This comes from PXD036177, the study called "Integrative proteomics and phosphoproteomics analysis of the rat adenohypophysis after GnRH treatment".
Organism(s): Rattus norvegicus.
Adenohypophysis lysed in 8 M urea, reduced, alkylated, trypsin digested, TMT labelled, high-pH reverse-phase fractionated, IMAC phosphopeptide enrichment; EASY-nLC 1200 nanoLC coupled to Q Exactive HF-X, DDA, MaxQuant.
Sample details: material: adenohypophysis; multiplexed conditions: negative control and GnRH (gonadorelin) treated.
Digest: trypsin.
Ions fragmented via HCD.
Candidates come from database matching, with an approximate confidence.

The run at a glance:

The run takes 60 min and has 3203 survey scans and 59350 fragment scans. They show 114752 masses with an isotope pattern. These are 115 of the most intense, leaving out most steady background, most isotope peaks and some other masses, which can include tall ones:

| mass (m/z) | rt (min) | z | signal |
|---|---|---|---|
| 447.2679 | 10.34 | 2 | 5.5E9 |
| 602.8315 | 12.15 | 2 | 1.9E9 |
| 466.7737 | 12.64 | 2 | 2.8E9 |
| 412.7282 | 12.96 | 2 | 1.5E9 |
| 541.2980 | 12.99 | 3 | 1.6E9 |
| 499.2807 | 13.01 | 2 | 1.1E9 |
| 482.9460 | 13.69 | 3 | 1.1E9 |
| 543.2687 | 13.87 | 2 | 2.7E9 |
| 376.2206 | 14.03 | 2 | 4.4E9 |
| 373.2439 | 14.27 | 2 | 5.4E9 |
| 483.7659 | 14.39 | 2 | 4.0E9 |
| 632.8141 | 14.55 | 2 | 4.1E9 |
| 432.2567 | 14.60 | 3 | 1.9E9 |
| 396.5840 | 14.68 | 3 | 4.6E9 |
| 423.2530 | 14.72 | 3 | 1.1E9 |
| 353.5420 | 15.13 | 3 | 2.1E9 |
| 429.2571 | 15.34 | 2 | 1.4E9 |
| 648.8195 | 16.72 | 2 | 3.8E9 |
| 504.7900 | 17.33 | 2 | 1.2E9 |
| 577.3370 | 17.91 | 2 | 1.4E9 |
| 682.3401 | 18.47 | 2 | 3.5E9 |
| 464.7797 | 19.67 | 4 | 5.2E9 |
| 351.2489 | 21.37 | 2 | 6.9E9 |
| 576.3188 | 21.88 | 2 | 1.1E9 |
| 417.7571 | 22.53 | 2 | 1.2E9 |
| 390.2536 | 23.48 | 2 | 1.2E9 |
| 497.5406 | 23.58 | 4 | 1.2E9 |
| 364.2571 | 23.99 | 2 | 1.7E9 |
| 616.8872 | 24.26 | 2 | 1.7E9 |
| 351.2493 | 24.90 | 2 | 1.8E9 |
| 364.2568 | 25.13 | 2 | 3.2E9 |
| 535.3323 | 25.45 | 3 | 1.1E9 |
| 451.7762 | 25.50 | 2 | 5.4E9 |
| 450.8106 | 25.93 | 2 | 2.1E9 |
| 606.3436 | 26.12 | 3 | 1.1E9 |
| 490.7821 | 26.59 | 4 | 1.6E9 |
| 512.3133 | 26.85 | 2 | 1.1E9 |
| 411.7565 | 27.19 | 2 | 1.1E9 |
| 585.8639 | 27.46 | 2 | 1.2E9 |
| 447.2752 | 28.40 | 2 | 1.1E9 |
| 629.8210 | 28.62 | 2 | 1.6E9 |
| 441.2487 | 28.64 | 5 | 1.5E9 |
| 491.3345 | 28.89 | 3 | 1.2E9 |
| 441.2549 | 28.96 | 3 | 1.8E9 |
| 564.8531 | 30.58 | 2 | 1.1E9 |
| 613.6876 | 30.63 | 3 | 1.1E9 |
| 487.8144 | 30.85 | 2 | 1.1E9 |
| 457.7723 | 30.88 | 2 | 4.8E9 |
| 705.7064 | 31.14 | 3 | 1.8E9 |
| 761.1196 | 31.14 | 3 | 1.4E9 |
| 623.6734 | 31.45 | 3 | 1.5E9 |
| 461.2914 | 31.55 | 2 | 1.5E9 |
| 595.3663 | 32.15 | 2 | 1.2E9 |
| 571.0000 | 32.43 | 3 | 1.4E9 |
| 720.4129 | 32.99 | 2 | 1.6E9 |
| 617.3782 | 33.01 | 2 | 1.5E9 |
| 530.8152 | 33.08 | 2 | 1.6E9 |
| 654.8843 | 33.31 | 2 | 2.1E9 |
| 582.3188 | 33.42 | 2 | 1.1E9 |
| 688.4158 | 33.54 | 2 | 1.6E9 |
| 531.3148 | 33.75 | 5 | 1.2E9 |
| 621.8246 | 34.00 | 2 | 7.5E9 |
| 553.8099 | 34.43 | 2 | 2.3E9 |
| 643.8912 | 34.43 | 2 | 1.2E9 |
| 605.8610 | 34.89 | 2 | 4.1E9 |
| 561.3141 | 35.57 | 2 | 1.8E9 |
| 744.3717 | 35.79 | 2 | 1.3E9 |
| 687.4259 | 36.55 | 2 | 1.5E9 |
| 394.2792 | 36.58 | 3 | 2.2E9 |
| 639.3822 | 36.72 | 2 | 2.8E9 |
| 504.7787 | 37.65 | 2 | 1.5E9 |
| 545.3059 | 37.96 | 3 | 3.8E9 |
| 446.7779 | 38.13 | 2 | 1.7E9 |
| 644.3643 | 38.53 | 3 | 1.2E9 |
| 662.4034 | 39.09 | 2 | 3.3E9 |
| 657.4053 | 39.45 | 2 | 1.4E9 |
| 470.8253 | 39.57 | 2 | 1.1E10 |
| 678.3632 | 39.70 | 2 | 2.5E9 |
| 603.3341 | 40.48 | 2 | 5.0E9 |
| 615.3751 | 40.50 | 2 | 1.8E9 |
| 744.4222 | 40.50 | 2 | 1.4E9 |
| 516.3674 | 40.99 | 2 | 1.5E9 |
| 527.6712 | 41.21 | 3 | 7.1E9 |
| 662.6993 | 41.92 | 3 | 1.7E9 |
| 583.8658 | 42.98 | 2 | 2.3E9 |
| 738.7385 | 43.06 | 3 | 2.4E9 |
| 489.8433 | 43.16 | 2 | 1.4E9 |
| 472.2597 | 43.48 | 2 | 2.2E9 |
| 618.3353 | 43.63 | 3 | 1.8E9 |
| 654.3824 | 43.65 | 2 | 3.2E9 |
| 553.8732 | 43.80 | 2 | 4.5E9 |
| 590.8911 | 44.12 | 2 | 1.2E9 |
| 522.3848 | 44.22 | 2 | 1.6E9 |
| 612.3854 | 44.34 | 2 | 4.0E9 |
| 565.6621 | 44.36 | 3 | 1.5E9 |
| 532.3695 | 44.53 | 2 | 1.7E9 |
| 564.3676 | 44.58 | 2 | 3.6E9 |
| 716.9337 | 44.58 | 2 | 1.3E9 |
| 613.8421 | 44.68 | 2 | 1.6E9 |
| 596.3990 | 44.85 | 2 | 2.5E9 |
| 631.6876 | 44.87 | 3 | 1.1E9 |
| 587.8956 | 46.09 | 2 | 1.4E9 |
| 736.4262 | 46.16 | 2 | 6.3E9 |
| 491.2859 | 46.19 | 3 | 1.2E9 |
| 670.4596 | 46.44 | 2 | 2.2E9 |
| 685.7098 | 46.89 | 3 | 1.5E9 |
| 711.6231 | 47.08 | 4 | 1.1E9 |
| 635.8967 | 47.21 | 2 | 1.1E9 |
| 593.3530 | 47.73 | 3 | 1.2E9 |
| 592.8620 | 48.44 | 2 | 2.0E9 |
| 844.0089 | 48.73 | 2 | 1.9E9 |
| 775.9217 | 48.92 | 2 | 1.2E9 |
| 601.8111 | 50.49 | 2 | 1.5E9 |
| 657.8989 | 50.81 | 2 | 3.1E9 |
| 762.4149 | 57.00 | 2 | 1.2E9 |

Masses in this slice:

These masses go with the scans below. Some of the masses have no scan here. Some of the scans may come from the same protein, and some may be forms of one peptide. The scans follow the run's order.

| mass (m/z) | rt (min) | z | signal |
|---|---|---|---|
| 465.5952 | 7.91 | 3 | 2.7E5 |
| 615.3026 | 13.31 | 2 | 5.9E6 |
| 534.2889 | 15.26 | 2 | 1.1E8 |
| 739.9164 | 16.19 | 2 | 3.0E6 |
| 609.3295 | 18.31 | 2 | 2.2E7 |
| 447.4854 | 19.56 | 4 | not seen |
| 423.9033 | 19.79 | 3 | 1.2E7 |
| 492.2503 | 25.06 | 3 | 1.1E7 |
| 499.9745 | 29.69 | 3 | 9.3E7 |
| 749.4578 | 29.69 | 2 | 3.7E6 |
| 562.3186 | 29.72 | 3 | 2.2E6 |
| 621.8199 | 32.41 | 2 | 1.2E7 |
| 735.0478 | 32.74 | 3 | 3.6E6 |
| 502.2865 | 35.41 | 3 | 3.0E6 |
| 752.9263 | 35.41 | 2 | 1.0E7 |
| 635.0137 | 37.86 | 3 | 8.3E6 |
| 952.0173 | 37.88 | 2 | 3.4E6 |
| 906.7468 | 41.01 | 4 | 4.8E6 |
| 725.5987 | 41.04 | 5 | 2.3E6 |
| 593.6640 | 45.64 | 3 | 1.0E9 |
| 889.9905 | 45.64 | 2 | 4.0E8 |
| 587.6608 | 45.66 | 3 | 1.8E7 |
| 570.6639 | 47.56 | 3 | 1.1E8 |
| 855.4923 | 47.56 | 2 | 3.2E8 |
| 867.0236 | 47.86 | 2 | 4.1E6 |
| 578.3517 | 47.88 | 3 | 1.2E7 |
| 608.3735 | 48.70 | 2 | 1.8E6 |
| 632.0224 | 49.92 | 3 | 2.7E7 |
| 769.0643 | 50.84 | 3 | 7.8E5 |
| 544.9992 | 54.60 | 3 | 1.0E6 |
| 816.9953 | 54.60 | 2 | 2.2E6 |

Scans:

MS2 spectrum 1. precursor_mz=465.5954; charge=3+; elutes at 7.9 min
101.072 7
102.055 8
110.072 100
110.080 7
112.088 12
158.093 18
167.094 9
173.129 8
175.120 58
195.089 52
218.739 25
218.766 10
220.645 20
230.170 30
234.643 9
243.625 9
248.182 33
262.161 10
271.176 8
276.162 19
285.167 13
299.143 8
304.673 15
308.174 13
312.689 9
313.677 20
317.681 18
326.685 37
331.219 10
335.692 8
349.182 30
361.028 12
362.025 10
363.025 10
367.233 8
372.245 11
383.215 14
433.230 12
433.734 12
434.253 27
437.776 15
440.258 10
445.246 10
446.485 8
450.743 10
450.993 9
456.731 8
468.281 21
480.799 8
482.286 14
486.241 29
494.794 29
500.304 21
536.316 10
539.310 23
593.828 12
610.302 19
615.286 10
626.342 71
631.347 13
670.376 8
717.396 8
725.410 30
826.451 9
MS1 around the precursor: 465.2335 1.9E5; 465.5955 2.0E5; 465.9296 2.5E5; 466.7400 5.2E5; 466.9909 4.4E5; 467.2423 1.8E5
Matched peaks: 175.120: y1 +R, 383.215: y3 +AH, 482.286: y4 +V, 539.310: y5 +G, 626.342: y6 +S, 313.677: y6²⁺, 725.410: y7 +V, 826.451: y8 +T, 331.219: b1 +[TMT6plex]-T, 468.281: b2 +H, 234.643: b2²⁺, 285.167: b3²⁺ +T, 670.376: b4 +T, 335.692: b4²⁺, 158.093: y1-NH3, 304.673: y6-H2O²⁺, 276.162: b3-H2O²⁺, 326.685: b4-H2O²⁺, 308.174: internal VAH, 110.072: Imm-H, 112.088: Imm-R-NH3, 230.170: tag ion
Interpretation: [TMT6plex]-THTTVSGVAHR, near certain

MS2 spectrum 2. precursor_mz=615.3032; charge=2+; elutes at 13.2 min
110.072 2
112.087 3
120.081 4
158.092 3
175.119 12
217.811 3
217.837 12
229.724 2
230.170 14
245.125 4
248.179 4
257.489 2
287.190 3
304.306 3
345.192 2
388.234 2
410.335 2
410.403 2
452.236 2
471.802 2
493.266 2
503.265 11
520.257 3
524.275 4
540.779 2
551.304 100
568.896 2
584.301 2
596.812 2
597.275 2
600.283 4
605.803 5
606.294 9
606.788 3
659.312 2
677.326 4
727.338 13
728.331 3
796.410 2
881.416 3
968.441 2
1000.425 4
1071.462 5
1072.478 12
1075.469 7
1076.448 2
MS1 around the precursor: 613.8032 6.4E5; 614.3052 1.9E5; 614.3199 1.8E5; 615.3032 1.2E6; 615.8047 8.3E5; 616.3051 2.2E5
Matched peaks: 175.119: y1 +R, 727.338: y7, 388.234: b2 +[TMT6plex]-SA, 503.265: b3 +D, 677.326: b5 +SS, 881.416: b7 +FG, 968.441: b8 +S, 158.092: y1-NH3, 245.125: y2-NH3, 659.312: b5-H2O, 606.294: p-H2O²⁺, 606.788: p-NH3²⁺, 112.087: Imm-R-NH3, 120.081: Imm-F, 230.170: tag ion
Interpretation: [TMT6plex]-SADSSFGSSR, near certain

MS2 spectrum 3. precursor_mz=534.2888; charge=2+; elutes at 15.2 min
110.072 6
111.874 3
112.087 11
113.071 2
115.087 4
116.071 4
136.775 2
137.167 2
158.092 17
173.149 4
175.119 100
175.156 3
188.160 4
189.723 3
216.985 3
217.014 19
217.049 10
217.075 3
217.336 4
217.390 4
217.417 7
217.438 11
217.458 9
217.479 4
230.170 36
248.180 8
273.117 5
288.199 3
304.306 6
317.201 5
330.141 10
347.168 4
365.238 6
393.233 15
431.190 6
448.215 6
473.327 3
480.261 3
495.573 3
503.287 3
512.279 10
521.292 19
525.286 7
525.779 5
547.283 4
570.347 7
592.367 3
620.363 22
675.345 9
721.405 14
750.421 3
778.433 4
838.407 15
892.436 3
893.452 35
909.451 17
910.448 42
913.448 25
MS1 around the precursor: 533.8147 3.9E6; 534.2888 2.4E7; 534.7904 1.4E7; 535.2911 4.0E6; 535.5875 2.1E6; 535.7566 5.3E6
Matched peaks: 175.119: y1 +R, 347.168: y3 +GD, 448.215: y4 +T, 547.283: y5 +V, 675.345: y6 +Q, 393.233: b1 +[TMT6plex]-Y, 521.292: b2 +Q, 620.363: b3 +V, 721.405: b4 +T, 778.433: b5 +G, 893.452: b6 +D, 158.092: y1-NH3, 273.117: y2-NH3, 330.141: y3-NH3, 431.190: y4-NH3, 503.287: b2-H2O, 365.238: a1, 592.367: a3, 525.286: p-H2O²⁺, 525.779: p-NH3²⁺, 112.087: Imm-R-NH3, 230.170: tag ion
Interpretation: [TMT6plex]-YQVTGDR, near certain

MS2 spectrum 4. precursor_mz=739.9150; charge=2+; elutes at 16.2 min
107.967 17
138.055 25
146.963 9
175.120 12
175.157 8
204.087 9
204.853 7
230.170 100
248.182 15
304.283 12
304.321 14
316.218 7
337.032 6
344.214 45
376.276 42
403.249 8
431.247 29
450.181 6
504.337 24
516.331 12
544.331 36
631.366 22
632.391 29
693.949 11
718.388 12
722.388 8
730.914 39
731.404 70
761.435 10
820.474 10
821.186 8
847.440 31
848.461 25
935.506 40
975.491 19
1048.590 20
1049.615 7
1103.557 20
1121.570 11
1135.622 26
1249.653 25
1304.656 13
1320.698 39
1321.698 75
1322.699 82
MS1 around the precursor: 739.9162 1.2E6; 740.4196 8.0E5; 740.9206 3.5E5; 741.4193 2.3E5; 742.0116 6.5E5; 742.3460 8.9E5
Matched peaks: 376.276: y1 +K[TMT6plex], 504.337: y2 +Q, 632.391: y3 +Q, 761.435: y4 +E, 848.461: y5 +S, 935.506: y6 +S, 1048.590: y7 +L, 1135.622: y8 +S, 344.214: b1 +[TMT6plex]-N, 431.247: b2 +S, 544.331: b3 +L, 631.366: b4 +S, 718.388: b5 +S, 847.440: b6 +E, 975.491: b7 +Q, 1103.557: b8 +Q, 316.218: a1, 403.249: a2, 516.331: a3, 730.914: p-H2O²⁺, 731.404: p-NH3²⁺, 230.170: tag ion
Interpretation: [TMT6plex]-NSLSSEQQK[TMT6plex], near certain

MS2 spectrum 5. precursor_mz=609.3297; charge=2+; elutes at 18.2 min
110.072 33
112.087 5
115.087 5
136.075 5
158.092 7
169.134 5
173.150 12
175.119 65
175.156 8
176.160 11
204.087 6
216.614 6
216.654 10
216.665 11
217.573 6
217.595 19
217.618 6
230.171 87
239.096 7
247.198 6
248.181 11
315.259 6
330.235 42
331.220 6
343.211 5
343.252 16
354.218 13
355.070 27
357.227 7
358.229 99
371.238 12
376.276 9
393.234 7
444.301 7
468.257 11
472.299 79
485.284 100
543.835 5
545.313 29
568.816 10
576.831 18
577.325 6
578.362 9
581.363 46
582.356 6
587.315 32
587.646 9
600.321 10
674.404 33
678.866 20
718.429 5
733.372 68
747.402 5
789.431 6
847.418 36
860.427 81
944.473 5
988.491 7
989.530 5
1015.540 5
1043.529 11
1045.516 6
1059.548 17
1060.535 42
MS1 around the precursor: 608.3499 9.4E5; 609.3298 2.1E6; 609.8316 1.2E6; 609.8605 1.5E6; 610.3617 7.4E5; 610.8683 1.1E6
Matched peaks: 175.119: y1 +R, 371.238: y3 +PV, 485.284: y4 +N, 860.427: y7 +PYD, 358.229: b1 +[TMT6plex]-Q, 733.372: b4 +PYD, 847.418: b5 +N, 944.473: b6 +P, 1043.529: b7 +V, 158.092: y1-NH3, 354.218: y3-NH3, 468.257: y4-NH3, 330.235: a1, 1015.540: a7, 112.087: Imm-R-NH3, 136.075: Imm-Y, 230.171: tag ion
Interpretation: [TMT6plex]-QPYDNPVR, near certain

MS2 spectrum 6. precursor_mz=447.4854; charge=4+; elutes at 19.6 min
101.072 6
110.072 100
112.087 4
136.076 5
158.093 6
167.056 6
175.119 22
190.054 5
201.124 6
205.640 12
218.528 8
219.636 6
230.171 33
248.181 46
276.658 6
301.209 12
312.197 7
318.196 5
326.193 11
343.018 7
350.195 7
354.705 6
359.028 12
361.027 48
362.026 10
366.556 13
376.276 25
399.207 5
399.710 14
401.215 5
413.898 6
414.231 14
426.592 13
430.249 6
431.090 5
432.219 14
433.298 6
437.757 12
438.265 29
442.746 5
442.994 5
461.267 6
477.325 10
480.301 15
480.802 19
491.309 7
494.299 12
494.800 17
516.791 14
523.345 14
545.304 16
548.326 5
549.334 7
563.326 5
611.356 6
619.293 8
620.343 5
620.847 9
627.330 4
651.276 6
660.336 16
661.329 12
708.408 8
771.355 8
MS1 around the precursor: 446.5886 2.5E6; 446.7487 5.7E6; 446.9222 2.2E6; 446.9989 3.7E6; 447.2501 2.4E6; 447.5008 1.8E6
Matched peaks: 376.276: y1 +K[TMT6plex], 276.658: b3²⁺ +[TMT6plex]-GQH, 326.193: b4²⁺ +V, 354.705: b5²⁺ +G, 101.072: Imm-Q, 110.072: Imm-H, 230.171: tag ion
Interpretation: [TMT6plex]-GQHVGGC[Carbamidomethyl]NPQM[Oxidation]K[TMT6plex], very likely

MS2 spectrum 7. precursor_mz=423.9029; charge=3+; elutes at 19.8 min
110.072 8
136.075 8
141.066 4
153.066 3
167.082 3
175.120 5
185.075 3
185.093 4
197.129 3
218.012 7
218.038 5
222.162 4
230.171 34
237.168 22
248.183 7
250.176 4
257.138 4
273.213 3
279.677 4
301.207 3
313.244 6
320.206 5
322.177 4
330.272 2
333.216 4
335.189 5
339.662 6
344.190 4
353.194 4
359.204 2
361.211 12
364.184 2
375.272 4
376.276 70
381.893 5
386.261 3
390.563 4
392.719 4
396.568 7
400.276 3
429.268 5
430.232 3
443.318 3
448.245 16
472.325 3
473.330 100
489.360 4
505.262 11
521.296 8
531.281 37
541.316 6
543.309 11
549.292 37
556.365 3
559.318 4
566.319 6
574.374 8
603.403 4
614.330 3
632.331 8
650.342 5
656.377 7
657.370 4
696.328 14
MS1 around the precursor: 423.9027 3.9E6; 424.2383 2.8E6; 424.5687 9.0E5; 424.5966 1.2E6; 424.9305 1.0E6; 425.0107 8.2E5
Matched peaks: 376.276: y1 +K[TMT6plex], 473.330: y2 +P, 237.168: y2²⁺, 574.374: y3 +T, 361.211: b1 +[TMT6plex]-M, 448.245: b2 +S, 549.292: b3 +T, 696.328: b4 +M[Oxidation], 556.365: y3-H2O, 430.232: b2-H2O, 531.281: b3-H2O, 632.331: b4-CH4SO, 333.216: a1, 521.296: a3, 230.171: tag ion
Interpretation: [TMT6plex]-MSTM[Oxidation]TPK[TMT6plex], near certain

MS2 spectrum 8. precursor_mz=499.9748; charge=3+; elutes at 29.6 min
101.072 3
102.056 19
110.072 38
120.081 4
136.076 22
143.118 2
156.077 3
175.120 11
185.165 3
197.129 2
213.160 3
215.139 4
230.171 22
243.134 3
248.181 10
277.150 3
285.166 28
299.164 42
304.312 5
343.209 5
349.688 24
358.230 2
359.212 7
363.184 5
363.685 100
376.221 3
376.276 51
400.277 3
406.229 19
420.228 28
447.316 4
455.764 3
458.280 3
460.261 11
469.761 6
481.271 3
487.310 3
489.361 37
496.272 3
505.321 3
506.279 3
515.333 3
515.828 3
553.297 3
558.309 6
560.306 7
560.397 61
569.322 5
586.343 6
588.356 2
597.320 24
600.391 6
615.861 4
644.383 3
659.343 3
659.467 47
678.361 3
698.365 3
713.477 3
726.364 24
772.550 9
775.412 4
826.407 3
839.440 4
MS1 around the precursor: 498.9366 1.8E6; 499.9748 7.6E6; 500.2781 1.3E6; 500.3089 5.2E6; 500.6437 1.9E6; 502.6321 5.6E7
Matched peaks: 376.276: y1 +K[TMT6plex], 489.361: y2 +L, 560.397: y3 +A, 659.467: y4 +V, 772.550: y5 +I, 359.212: b1 +[TMT6plex]-E, 460.261: b2 +T, 597.320: b3 +H, 299.164: b3²⁺, 726.364: b4 +E, 363.685: b4²⁺, 839.440: b5 +I, 420.228: b5²⁺, 469.761: b6²⁺ +V, 496.272: b7-H2O²⁺, 569.322: a3, 698.365: a4, 185.165: internal IV-CO, 213.160: internal IV, 215.139: internal EI-CO, 243.134: internal EI, 102.056: Imm-E, 110.072: Imm-H, 230.171: tag ion
Interpretation: [TMT6plex]-ETHEIVALK[TMT6plex], very likely; alternatively [TMT6plex]-ETHEIVAIK[TMT6plex], long shot
These differ only by I and L, which have the same mass.

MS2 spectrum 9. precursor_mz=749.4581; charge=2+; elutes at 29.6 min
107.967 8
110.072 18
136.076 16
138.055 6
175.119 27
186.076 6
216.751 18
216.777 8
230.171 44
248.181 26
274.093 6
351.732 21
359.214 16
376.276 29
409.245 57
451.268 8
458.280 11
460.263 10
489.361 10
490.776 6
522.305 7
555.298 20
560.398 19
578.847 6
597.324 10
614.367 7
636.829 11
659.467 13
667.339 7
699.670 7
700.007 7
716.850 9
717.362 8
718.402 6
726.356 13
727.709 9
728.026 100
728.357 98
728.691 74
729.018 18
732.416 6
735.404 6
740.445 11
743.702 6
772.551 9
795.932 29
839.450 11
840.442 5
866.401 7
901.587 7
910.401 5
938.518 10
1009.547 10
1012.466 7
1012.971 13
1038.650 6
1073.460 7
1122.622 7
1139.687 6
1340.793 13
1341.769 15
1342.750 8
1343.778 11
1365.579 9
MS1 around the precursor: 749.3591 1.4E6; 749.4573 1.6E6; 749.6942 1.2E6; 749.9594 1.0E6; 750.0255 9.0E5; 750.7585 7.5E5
Same neutral mass as scan 8, in a different charge state and at about the same time. Recurring here: scan 8's b3, b4, b5, y1, y2, y3, y4 and y5.
Matched peaks: 376.276: y1 +K[TMT6plex], 489.361: y2 +L, 560.398: y3 +A, 659.467: y4 +V, 772.551: y5 +I, 901.587: y6 +E, 1038.650: y7 +H, 1139.687: y8 +T, 359.214: b1 +[TMT6plex]-E, 460.263: b2 +T, 597.324: b3 +H, 726.356: b4 +E, 839.450: b5 +I, 938.518: b6 +V, 1009.547: b7 +A, 1122.622: b8 +L, 740.445: p-H2O²⁺, 110.072: Imm-H, 230.171: tag ion
Interpretation: [TMT6plex]-ETHEIVALK[TMT6plex], very likely; alternatively [TMT6plex]-ETHEIVAIK[TMT6plex], long shot
These differ only by I and L, which have the same mass.

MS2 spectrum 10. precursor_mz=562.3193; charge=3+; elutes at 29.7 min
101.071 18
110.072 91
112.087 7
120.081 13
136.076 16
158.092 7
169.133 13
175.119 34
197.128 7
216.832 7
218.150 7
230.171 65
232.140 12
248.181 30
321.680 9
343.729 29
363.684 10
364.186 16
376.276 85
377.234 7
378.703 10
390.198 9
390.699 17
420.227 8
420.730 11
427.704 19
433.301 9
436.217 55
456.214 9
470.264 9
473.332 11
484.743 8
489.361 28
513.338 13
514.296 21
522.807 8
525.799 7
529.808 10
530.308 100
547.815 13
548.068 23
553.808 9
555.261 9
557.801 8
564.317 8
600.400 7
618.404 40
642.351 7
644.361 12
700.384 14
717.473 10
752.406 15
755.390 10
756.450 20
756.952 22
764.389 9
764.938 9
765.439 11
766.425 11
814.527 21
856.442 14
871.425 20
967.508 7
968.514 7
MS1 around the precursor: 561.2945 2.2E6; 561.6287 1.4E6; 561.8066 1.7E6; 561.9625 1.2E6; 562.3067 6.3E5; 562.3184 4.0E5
Matched peaks: 376.276: y1 +K[TMT6plex], 489.361: y2 +I, 618.404: y3 +E, 717.473: y4 +V, 814.527: y5 +P, 377.234: b1 +[TMT6plex]-F, 514.296: b2 +H, 642.351: b3 +Q, 321.680: b3²⁺, 378.703: b4²⁺ +N, 871.425: b5 +D, 436.217: b5²⁺, 484.743: b6²⁺ +P, 600.400: y3-H2O, 427.704: b5-NH3²⁺, 101.071: Imm-Q, 110.072: Imm-H, 120.081: Imm-F, 230.171: tag ion
Interpretation: [TMT6plex]-FHQNDPVEIK[TMT6plex], near certain

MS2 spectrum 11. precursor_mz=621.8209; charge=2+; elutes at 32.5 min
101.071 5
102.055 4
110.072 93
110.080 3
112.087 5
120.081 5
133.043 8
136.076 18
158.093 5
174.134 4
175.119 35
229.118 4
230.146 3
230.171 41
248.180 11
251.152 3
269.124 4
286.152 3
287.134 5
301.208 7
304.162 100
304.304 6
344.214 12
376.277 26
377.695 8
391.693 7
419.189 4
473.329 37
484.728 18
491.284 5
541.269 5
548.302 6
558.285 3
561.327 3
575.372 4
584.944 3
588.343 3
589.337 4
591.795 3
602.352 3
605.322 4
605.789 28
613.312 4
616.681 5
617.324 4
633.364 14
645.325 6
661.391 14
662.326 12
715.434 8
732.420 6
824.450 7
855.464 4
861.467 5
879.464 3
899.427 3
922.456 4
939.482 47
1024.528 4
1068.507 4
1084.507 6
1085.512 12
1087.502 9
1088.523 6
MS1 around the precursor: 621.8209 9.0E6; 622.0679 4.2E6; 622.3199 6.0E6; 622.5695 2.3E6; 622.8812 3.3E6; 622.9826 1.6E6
Matched peaks: 175.119: y1 +R, 304.162: y2 +E, 419.189: y3 +N[Deamidated], 899.427: y7, 344.214: b1 +[TMT6plex]-N, 491.284: b2 +F, 548.302: b3 +G, 661.391: b4 +L, 824.450: b5 +Y, 939.482: b6 +N[Deamidated], 1068.507: b7 +E, 158.093: y1-NH3, 286.152: y2-H2O, 287.134: y2-NH3, 922.456: b6-NH3, 613.312: p-NH3²⁺, 102.055: Imm-E, 112.087: Imm-R-NH3, 120.081: Imm-F, 136.076: Imm-Y, 230.171: tag ion
Interpretation: [TMT6plex]-NFGLYN[Deamidated]ER, near certain

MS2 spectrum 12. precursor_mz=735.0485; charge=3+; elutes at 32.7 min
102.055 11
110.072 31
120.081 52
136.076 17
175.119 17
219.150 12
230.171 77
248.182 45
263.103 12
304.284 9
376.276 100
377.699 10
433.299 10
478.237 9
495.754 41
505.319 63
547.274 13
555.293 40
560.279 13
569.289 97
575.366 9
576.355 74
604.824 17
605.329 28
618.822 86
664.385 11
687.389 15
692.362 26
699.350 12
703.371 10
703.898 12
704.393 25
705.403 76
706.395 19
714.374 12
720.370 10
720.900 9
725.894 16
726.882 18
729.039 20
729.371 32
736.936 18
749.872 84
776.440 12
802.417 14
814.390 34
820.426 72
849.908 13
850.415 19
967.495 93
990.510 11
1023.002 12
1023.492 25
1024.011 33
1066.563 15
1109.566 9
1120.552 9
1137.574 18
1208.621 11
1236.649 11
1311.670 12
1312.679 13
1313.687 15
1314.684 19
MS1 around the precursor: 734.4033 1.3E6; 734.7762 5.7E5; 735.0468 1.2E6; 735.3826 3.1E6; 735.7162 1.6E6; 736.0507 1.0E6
Matched peaks: 376.276: y1 +K[TMT6plex], 505.319: y2 +E, 576.355: y3 +A, 705.403: y4 +E, 820.426: y5 +D, 967.495: y6 +F, 1066.563: y7 +V, 1314.684: y9 +TF, 802.417: b4, 990.510: b6 +ST, 495.754: b6²⁺, 1137.574: b7 +F, 569.289: b7²⁺, 1236.649: b8 +V, 618.822: b8²⁺, 692.362: b9²⁺ +F, 749.872: b10²⁺ +D, 814.390: b11²⁺ +E, 849.908: b12²⁺ +A, 687.389: y4-H2O, 1120.552: b7-NH3, 560.279: b7-H2O²⁺, 729.039: p-H2O³⁺, 729.371: p-NH3³⁺, 263.103: internal FD, 102.055: Imm-E, 120.081: Imm-F, 230.171: tag ion, 850.415: b12²⁺ isotope
Interpretation: [TMT6plex]-RC[Carbamidomethyl]QQSTFVFDEAEK[TMT6plex], near certain

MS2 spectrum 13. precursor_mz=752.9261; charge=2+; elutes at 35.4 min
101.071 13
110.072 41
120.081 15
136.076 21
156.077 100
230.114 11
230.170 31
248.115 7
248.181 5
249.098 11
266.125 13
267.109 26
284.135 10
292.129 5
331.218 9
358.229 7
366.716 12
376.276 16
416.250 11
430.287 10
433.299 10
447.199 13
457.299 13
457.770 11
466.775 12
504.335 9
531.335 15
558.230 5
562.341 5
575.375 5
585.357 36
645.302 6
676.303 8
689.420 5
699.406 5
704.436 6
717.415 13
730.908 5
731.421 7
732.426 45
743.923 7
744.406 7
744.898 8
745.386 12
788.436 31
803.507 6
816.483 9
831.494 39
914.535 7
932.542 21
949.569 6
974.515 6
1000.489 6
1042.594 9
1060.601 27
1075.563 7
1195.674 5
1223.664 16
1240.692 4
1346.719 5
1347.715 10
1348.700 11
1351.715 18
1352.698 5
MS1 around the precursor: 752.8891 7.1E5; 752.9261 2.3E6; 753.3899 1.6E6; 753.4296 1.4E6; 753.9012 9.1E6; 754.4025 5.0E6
Matched peaks: 376.276: y1 +K[TMT6plex], 433.299: y2 +G, 562.341: y3 +E, 788.436: y5 +PE, 974.515: y6 +W, 1075.563: y7 +T, 331.218: b1 +[TMT6plex]-T, 430.287: b2 +V, 531.335: b3 +T, 717.415: b4 +W, 699.406: b4-H2O, 689.420: a4, 743.923: p-H2O²⁺, 744.406: p-NH3²⁺, 230.170: tag ion
Interpretation: [TMT6plex]-TVTWPEEGK[TMT6plex], near certain

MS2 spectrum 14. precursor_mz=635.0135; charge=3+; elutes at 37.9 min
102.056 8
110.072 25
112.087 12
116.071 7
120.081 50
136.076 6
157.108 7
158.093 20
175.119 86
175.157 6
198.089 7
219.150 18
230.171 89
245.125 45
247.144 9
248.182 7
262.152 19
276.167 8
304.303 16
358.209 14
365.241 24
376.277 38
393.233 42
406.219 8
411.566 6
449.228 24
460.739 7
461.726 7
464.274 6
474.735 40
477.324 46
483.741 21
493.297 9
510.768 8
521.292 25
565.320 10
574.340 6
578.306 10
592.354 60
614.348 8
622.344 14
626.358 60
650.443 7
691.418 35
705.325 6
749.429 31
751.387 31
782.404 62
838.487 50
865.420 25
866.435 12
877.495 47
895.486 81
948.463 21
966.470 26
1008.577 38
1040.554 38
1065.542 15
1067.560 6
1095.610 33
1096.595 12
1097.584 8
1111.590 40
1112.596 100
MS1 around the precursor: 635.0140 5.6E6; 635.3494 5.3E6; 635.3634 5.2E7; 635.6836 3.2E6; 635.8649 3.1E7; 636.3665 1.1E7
Matched peaks: 376.277: y1 +K[TMT6plex], 477.324: y2 +T, 592.354: y3 +D, 691.418: y4 +V, 838.487: y5 +F, 393.233: b1 +[TMT6plex]-Y, 464.274: b2 +A, 565.320: b3 +T, 622.344: b4 +G, 751.387: b5 +E, 865.420: b6 +N, 966.470: b7 +T, 1065.542: b8 +V, 574.340: y3-H2O, 948.463: b7-H2O, 365.241: a1, 102.056: Imm-E, 120.081: Imm-F, 136.076: Imm-Y, 230.171: tag ion
Interpretation: [TMT6plex]-YATGENTVFVDTK[TMT6plex], near certain
Probable co-eluting peptide: [TMT6plex]-YQGGFLISR, charge 2, m/z 635.36; its peaks: 175.119: y1, 262.152: y2, 521.292: b2, 749.429: y7, 782.404: b5, 877.495: y8, 895.486: b6, 1008.577: b7, 1095.610: b8

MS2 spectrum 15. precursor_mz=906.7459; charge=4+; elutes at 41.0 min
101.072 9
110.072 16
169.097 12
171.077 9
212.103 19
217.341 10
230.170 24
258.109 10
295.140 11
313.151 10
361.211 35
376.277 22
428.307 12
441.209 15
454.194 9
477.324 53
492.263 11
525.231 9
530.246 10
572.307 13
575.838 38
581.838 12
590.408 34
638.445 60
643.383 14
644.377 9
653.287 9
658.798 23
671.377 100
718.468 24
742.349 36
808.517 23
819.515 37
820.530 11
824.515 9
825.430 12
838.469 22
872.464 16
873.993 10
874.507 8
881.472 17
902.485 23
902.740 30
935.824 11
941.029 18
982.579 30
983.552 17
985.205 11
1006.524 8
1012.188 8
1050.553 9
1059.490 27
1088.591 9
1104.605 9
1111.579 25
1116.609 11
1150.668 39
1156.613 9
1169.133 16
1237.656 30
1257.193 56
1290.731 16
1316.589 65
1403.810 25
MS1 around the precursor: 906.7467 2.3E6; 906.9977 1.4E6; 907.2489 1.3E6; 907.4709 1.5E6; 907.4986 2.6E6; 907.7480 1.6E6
Matched peaks: 376.277: y1 +K[TMT6plex], 477.324: y2 +T, 590.408: y3 +I, 718.468: y4 +Q, 819.515: y5 +T, 982.579: y6 +Y, 1150.668: y8 +PA, 575.838: y8²⁺, 872.464: y13²⁺, 1116.609: y15²⁺ +MK[TMT6plex], 1257.193: y18²⁺ +PAI, 838.469: y18³⁺, 985.205: y22³⁺, 1088.591: y25³⁺ +PNV, 361.211: b1 +[TMT6plex]-M, 572.307: b3 +PN, 671.377: b4 +V, 1111.579: b8, 941.029: b13²⁺, 1104.605: b16²⁺ +PTE, 1169.133: b17²⁺ +E, 1237.656: b18²⁺ +H, 825.430: b18³⁺, 881.472: b20³⁺ +PA, 935.824: b21³⁺ +Y, 1012.188: b23³⁺ +TQ, 643.383: a4, 902.485: p-NH3⁴⁺, 169.097: internal PA, 212.103: internal PN, 295.140: internal PNT-H2O, 313.151: internal PNT, 441.209: internal PNTQ, 101.072: Imm-Q, 110.072: Imm-H, 230.170: tag ion, 902.740: p-NH3⁴⁺ isotope
Interpretation: [TMT6plex]-MPNVPNTQPAIMK[TMT6plex]PTEEHPAYTQITK[TMT6plex], near certain

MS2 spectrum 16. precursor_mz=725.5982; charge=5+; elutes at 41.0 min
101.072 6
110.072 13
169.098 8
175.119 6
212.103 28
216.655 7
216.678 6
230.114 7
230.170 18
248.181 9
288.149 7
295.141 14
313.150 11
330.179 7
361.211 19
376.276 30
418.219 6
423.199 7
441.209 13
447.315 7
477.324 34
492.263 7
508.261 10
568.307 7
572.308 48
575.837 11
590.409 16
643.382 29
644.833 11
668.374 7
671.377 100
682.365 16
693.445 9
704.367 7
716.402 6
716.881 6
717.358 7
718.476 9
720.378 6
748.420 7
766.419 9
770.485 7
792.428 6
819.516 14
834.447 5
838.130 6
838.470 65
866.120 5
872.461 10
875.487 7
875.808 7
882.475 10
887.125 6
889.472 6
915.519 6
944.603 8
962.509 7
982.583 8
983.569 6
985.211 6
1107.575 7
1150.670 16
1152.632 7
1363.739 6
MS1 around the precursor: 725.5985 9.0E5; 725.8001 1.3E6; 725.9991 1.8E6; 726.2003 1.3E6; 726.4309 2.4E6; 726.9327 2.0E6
The same neutral mass as scan 15, in a different charge state and at about the same time. The peaks in common include that scan's y3, y5, y6, y8, y8²⁺, y13²⁺, y18³⁺ and y22³⁺.
Matched peaks: 376.276: y1 +K[TMT6plex], 477.324: y2 +T, 590.409: y3 +I, 819.516: y5 +TQ, 982.583: y6 +Y, 1150.670: y8 +PA, 575.837: y8²⁺, 872.461: y13²⁺, 838.470: y18³⁺, 985.211: y22³⁺, 361.211: b1 +[TMT6plex]-M, 572.308: b3 +PN, 671.377: b4 +V, 882.475: b6 +PN, 643.382: a4, 169.098: internal PA, 212.103: internal PN, 230.114: internal TQ, 295.141: internal PNT-H2O, 313.150: internal PNT, 441.209: internal PNTQ, 770.485: internal PAIMK[TMT6plex], 101.072: Imm-Q, 110.072: Imm-H, 230.170: tag ion
Interpretation: [TMT6plex]-MPNVPNTQPAIMK[TMT6plex]PTEEHPAYTQITK[TMT6plex], near certain

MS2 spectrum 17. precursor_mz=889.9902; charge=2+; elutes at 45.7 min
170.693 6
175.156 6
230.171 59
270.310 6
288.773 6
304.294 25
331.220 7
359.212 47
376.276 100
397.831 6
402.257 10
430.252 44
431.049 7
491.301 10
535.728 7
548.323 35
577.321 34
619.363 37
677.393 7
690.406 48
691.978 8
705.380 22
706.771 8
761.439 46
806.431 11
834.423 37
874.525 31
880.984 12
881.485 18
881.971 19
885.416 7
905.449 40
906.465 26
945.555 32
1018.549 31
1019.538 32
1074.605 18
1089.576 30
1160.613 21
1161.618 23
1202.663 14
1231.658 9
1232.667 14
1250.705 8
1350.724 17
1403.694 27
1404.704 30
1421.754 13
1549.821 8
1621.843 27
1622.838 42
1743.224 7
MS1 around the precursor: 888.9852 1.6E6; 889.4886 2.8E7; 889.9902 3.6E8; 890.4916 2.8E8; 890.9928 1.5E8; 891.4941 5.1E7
Matched peaks: 376.276: y1 +K[TMT6plex], 491.301: y2 +D, 548.323: y3 +G, 619.363: y4 +A, 690.406: y5 +A, 761.439: y6 +A, 874.525: y7 +L, 945.555: y8 +A, 1074.605: y9 +E, 1202.663: y10 +Q, 359.212: b1 +[TMT6plex]-E, 430.252: b2 +A, 577.321: b3 +F, 705.380: b4 +Q, 834.423: b5 +E, 905.449: b6 +A, 1018.549: b7 +L, 1089.576: b8 +A, 1160.613: b9 +A, 1231.658: b10 +A, 1403.694: b12 +GD, 331.220: a1, 402.257: a2, 806.431: a5, 880.984: p-H2O²⁺, 881.485: p-NH3²⁺, 230.171: tag ion, 1161.618: b9 isotope, 1404.704: b12 isotope
Interpretation: [TMT6plex]-EAFQEALAAAGDK[TMT6plex], near certain

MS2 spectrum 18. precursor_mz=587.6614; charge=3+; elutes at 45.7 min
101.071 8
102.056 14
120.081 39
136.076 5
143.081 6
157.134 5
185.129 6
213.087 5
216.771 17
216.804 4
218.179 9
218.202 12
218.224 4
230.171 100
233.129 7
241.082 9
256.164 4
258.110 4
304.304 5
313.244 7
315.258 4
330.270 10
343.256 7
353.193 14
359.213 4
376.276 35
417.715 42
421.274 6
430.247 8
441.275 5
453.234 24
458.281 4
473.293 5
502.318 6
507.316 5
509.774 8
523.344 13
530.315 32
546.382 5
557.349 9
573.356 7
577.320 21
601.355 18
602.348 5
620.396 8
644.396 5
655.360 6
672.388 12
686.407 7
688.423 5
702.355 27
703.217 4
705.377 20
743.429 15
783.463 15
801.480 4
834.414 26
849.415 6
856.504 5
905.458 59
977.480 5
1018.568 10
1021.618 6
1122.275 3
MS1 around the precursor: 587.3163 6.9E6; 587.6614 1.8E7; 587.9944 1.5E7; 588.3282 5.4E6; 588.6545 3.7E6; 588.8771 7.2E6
Compared with scan 17, this peptide measures about 18.00 Da lighter. The peaks in common include that scan's b1, b2, b3, b4, b5, b6 and y1. Shifted by that mass: scan 17's y2 to 473.293, y3 to 530.315, y4 to 601.355, y5 to 672.388, y6 to 743.429.
Matched peaks: 376.276: y1 +K[TMT6plex], 473.293: y2 +D[Dehydrated], 530.315: y3 +G, 601.355: y4 +A, 672.388: y5 +A, 743.429: y6 +A, 856.504: y7 +L, 359.213: b1 +[TMT6plex]-E, 430.247: b2 +A, 577.320: b3 +F, 705.377: b4 +Q, 834.414: b5 +E, 905.458: b6 +A, 655.360: y5-NH3, 256.164: internal ALA, 101.071: Imm-Q, 102.056: Imm-E, 120.081: Imm-F, 230.171: tag ion
Interpretation: [TMT6plex]-EAFQEALAAAGD[Dehydrated]K[TMT6plex], very likely

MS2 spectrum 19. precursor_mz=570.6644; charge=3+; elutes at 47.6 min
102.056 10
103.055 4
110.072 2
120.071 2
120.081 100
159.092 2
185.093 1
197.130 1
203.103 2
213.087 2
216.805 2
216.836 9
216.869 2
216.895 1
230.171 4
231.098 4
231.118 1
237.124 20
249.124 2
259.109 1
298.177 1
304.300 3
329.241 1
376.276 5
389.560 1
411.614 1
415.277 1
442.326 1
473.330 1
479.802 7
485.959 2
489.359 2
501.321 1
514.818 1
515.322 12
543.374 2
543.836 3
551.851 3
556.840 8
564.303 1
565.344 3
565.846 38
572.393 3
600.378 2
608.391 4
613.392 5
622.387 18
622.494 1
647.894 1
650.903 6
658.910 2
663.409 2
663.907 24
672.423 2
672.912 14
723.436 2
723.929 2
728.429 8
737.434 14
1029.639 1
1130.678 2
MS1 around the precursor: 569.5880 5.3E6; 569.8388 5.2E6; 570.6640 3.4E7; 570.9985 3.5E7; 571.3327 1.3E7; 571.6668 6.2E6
Matched peaks: 237.124: y2 +FA, 415.277: b3²⁺ +[TMT6plex]-EK[TMT6plex]L, 479.802: b4²⁺ +E, 1029.639: b5 +A, 515.322: b5²⁺, 1130.678: b6 +T, 565.846: b6²⁺, 622.387: b7²⁺ +I, 672.912: b8²⁺ +T, 737.434: b9²⁺ +E, 556.840: b6-H2O²⁺, 663.907: b8-H2O²⁺, 728.429: b9-H2O²⁺, 203.103: internal TE-CO, 213.087: internal TE-H2O, 231.098: internal TE, 102.056: Imm-E, 120.081: Imm-F, 230.171: tag ion
Interpretation: [TMT6plex]-EK[TMT6plex]LEATITEFA, near certain

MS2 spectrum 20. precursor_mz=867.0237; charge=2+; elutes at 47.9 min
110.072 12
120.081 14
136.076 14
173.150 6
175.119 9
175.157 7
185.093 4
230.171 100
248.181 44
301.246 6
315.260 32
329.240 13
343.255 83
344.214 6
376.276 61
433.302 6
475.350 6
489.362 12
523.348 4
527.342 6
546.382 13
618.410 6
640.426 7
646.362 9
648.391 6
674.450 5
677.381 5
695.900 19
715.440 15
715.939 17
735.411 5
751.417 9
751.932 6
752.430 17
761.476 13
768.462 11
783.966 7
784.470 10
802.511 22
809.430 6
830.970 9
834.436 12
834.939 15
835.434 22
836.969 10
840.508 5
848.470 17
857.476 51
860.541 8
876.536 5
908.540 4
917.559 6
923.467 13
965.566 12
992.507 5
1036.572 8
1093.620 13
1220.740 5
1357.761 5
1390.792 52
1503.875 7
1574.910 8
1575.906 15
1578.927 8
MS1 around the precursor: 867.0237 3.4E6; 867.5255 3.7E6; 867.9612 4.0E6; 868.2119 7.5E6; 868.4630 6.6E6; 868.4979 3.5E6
Matched peaks: 376.276: y1 +K[TMT6plex], 489.362: y2 +L, 546.382: y3 +G, 674.450: y4 +Q, 761.476: y5 +S, 908.540: y6 +F, 965.566: y7 +G, 1093.620: y9 +GA, 1390.792: y12 +PSL, 695.900: y12²⁺, 343.255: b1 +[TMT6plex]-L, 527.342: b3 +PS, 640.426: b4 +L, 1357.761: b12, 315.260: a1, 120.081: Imm-F, 230.171: tag ion
Interpretation: [TMT6plex]-LPSLGAGFSQGLK[TMT6plex], near certain

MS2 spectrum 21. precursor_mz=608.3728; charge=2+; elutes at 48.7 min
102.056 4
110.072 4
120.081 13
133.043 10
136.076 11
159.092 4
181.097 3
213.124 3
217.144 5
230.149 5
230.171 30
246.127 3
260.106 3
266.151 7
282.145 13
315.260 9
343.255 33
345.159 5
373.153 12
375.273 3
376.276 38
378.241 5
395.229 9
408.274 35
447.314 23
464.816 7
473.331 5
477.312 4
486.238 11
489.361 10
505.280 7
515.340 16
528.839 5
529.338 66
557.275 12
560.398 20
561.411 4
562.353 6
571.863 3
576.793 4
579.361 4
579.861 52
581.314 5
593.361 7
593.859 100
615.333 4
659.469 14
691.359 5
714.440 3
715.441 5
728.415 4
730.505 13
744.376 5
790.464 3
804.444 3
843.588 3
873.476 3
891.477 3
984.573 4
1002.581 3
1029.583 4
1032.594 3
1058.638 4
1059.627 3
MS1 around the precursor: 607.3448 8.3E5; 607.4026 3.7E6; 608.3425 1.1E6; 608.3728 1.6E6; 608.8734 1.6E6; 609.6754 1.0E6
Matched peaks: 376.276: y1 +K[TMT6plex], 447.314: y2 +A, 560.398: y3 +I, 659.469: y4 +V, 730.505: y5 +A, 843.588: y6 +I, 213.124: b2 +[Acetyl]-AV, 373.153: b3 +C[Carbamidomethyl], 486.238: b4 +I, 557.275: b5 +A, 345.159: a3, 133.043: Imm-C(cam), 230.171: tag ion
Interpretation: [Acetyl]-AVC[Carbamidomethyl]IAVIAK[TMT6plex], near certain

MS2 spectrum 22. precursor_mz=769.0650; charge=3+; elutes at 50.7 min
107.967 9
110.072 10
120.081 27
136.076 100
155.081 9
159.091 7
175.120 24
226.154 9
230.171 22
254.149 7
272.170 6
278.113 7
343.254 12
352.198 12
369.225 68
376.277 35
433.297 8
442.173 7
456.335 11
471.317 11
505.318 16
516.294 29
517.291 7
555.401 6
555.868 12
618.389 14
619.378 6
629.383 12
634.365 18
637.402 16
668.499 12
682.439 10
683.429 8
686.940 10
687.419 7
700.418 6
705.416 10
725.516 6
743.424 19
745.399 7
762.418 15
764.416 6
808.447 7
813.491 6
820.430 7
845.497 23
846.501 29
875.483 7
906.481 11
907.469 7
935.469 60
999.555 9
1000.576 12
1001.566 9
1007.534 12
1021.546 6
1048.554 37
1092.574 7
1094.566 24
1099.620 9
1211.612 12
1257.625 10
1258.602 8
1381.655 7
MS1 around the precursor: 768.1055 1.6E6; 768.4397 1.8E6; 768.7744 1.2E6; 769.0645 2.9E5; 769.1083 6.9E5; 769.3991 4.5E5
Matched peaks: 175.120: y1 +R, 272.170: y2 +P, 369.225: y3 +P, 516.294: y4 +F, 629.383: y5 +L, 743.424: y6 +N, 906.481: y7 +Y, 1007.534: y8 +T, 1094.566: y9 +S, 1257.625: y10 +Y, 343.254: b1 +[TMT6plex]-L, 471.317: b2 +Q, 618.389: b3 +F, 705.416: b4 +S, 820.430: b5 +N[Deamidated], 935.469: b6 +D, 1048.554: b7 +I, 1211.612: b8 +Y, 352.198: y3-NH3, 907.469: a6, 278.113: internal YN, 120.081: Imm-F, 136.076: Imm-Y, 230.171: tag ion
Interpretation: [TMT6plex]-LQFSN[Deamidated]DIYSTYNLFPPR, near certain

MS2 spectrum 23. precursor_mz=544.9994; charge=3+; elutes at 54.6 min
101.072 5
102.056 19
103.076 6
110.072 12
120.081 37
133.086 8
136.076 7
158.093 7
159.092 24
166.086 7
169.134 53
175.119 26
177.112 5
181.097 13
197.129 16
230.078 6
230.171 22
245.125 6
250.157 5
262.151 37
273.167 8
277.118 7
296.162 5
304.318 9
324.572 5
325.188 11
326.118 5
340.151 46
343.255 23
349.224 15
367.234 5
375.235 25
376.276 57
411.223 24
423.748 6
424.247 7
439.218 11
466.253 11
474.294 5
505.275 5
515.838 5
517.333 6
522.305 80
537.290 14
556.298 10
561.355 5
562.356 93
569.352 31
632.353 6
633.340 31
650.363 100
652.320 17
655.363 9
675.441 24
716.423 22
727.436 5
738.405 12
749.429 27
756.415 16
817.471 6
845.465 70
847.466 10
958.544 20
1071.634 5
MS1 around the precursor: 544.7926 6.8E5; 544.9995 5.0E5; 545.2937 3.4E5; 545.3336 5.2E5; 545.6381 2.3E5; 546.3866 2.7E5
Matched peaks: 376.276: y1 +K[TMT6plex], 562.356: y2 +W, 675.441: y3 +L, 343.255: b1 +[TMT6plex]-I, 569.352: b3 +PE, 716.423: b4 +F, 845.465: b5 +E, 958.544: b6 +L, 1071.634: b7 +L, 273.167: y2-NH3²⁺, 817.471: a5, 102.056: Imm-E, 120.081: Imm-F, 159.092: Imm-W, 230.171: tag ion
Interpretation: [TMT6plex]-IPEFELLWK[TMT6plex], near certain
Probable co-eluting peptide: [TMT6plex]-YYVTIIDAPGHR, charge 3, m/z 545.30; its peaks: 175.119: y1, 466.253: y4, 537.290: y5, 556.298: b2, 652.320: y6, 655.363: b3, 756.415: b4

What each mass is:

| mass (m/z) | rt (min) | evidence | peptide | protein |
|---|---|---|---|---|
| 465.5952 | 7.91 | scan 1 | [TMT6plex]-THTTVSGVAHR | Pccb |
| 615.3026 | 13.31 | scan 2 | [TMT6plex]-SADSSFGSSR | Tor3a |
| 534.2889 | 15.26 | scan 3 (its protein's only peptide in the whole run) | [TMT6plex]-YQVTGDR | Dcps (rests on one peptide) |
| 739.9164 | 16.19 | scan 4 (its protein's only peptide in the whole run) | [TMT6plex]-NSLSSEQQK[TMT6plex] | Lpcat3 (rests on one peptide) |
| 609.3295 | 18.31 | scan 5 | [TMT6plex]-QPYDNPVR | Tm9sf4 |
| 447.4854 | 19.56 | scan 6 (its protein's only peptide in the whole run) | [TMT6plex]-GQHVGGC[Carbamidomethyl]NPQM[Oxidation]K[TMT6plex] | Adamtsl3 (rests on one peptide) |
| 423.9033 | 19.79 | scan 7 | [TMT6plex]-MSTM[Oxidation]TPK[TMT6plex] | Tmed2 |
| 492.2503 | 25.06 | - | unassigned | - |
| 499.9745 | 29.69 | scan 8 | [TMT6plex]-ETHEIVALK[TMT6plex] | Cdk5 |
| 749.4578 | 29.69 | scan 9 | [TMT6plex]-ETHEIVALK[TMT6plex] | Cdk5 |
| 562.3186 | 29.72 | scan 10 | [TMT6plex]-FHQNDPVEIK[TMT6plex] | Tm9sf4 |
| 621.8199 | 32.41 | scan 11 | [TMT6plex]-NFGLYN[Deamidated]ER | Got1 |
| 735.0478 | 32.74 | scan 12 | [TMT6plex]-RC[Carbamidomethyl]QQSTFVFDEAEK[TMT6plex] | Tor3a |
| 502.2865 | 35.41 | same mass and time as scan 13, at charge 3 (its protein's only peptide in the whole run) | [TMT6plex]-TVTWPEEGK[TMT6plex] | Ppp1r10 (rests on one peptide) |
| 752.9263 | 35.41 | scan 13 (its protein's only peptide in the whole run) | [TMT6plex]-TVTWPEEGK[TMT6plex] | Ppp1r10 (rests on one peptide) |
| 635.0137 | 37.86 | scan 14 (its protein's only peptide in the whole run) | [TMT6plex]-YATGENTVFVDTK[TMT6plex] | Osbpl9 (rests on one peptide) |
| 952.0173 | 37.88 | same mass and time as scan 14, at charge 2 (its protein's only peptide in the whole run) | [TMT6plex]-YATGENTVFVDTK[TMT6plex] | Osbpl9 (rests on one peptide) |
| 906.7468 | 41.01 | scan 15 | [TMT6plex]-MPNVPNTQPAIMK[TMT6plex]PTEEHPAYTQITK[TMT6plex] | Scamp1 |
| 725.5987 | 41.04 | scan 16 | [TMT6plex]-MPNVPNTQPAIMK[TMT6plex]PTEEHPAYTQITK[TMT6plex] | Scamp1 |
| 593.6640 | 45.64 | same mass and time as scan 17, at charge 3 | [TMT6plex]-EAFQEALAAAGDK[TMT6plex] | Txn |
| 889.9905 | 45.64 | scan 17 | [TMT6plex]-EAFQEALAAAGDK[TMT6plex] | Txn |
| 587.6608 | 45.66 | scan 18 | [TMT6plex]-EAFQEALAAAGD[Dehydrated]K[TMT6plex] | Txn |
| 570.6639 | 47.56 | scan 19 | [TMT6plex]-EK[TMT6plex]LEATITEFA | Txn |
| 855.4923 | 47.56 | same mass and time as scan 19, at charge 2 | [TMT6plex]-EK[TMT6plex]LEATITEFA | Txn |
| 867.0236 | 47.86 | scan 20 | [TMT6plex]-LPSLGAGFSQGLK[TMT6plex] | Pelp1 |
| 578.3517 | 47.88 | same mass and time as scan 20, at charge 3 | [TMT6plex]-LPSLGAGFSQGLK[TMT6plex] | Pelp1 |
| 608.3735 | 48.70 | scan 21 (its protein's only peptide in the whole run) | [Acetyl]-AVC[Carbamidomethyl]IAVIAK[TMT6plex] | Trappc2l (rests on one peptide) |
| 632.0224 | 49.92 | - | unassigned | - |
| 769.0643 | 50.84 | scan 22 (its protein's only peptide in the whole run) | [TMT6plex]-LQFSN[Deamidated]DIYSTYNLFPPR | Dcps (rests on one peptide) |
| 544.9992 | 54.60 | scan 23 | [TMT6plex]-IPEFELLWK[TMT6plex] | Ints3 |
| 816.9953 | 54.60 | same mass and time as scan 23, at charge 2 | [TMT6plex]-IPEFELLWK[TMT6plex] | Ints3 |

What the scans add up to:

- Scans 2 and 12: 2 peptides of Torsin-3A (Tor3a, Q5M936). These scans cover residues 224-237 and 311-320 of its 395 residues.
- Scans 3 and 22: 2 peptides of m7GpppX diphosphatase (Dcps, Q8K4F7). These scans cover residues 105-121 and 255-261 of its 336 residues.
- Scans 5 and 10: 2 peptides of Transmembrane 9 superfamily member 4 (Tm9sf4, Q4KLL4). These scans cover residues 34-43 and 476-483 of its 643 residues.
- Scans 17, 18 and 19: 2 peptides of Thioredoxin (Txn, P11232). These scans cover residues 9-21 and 95-105 of its 105 residues.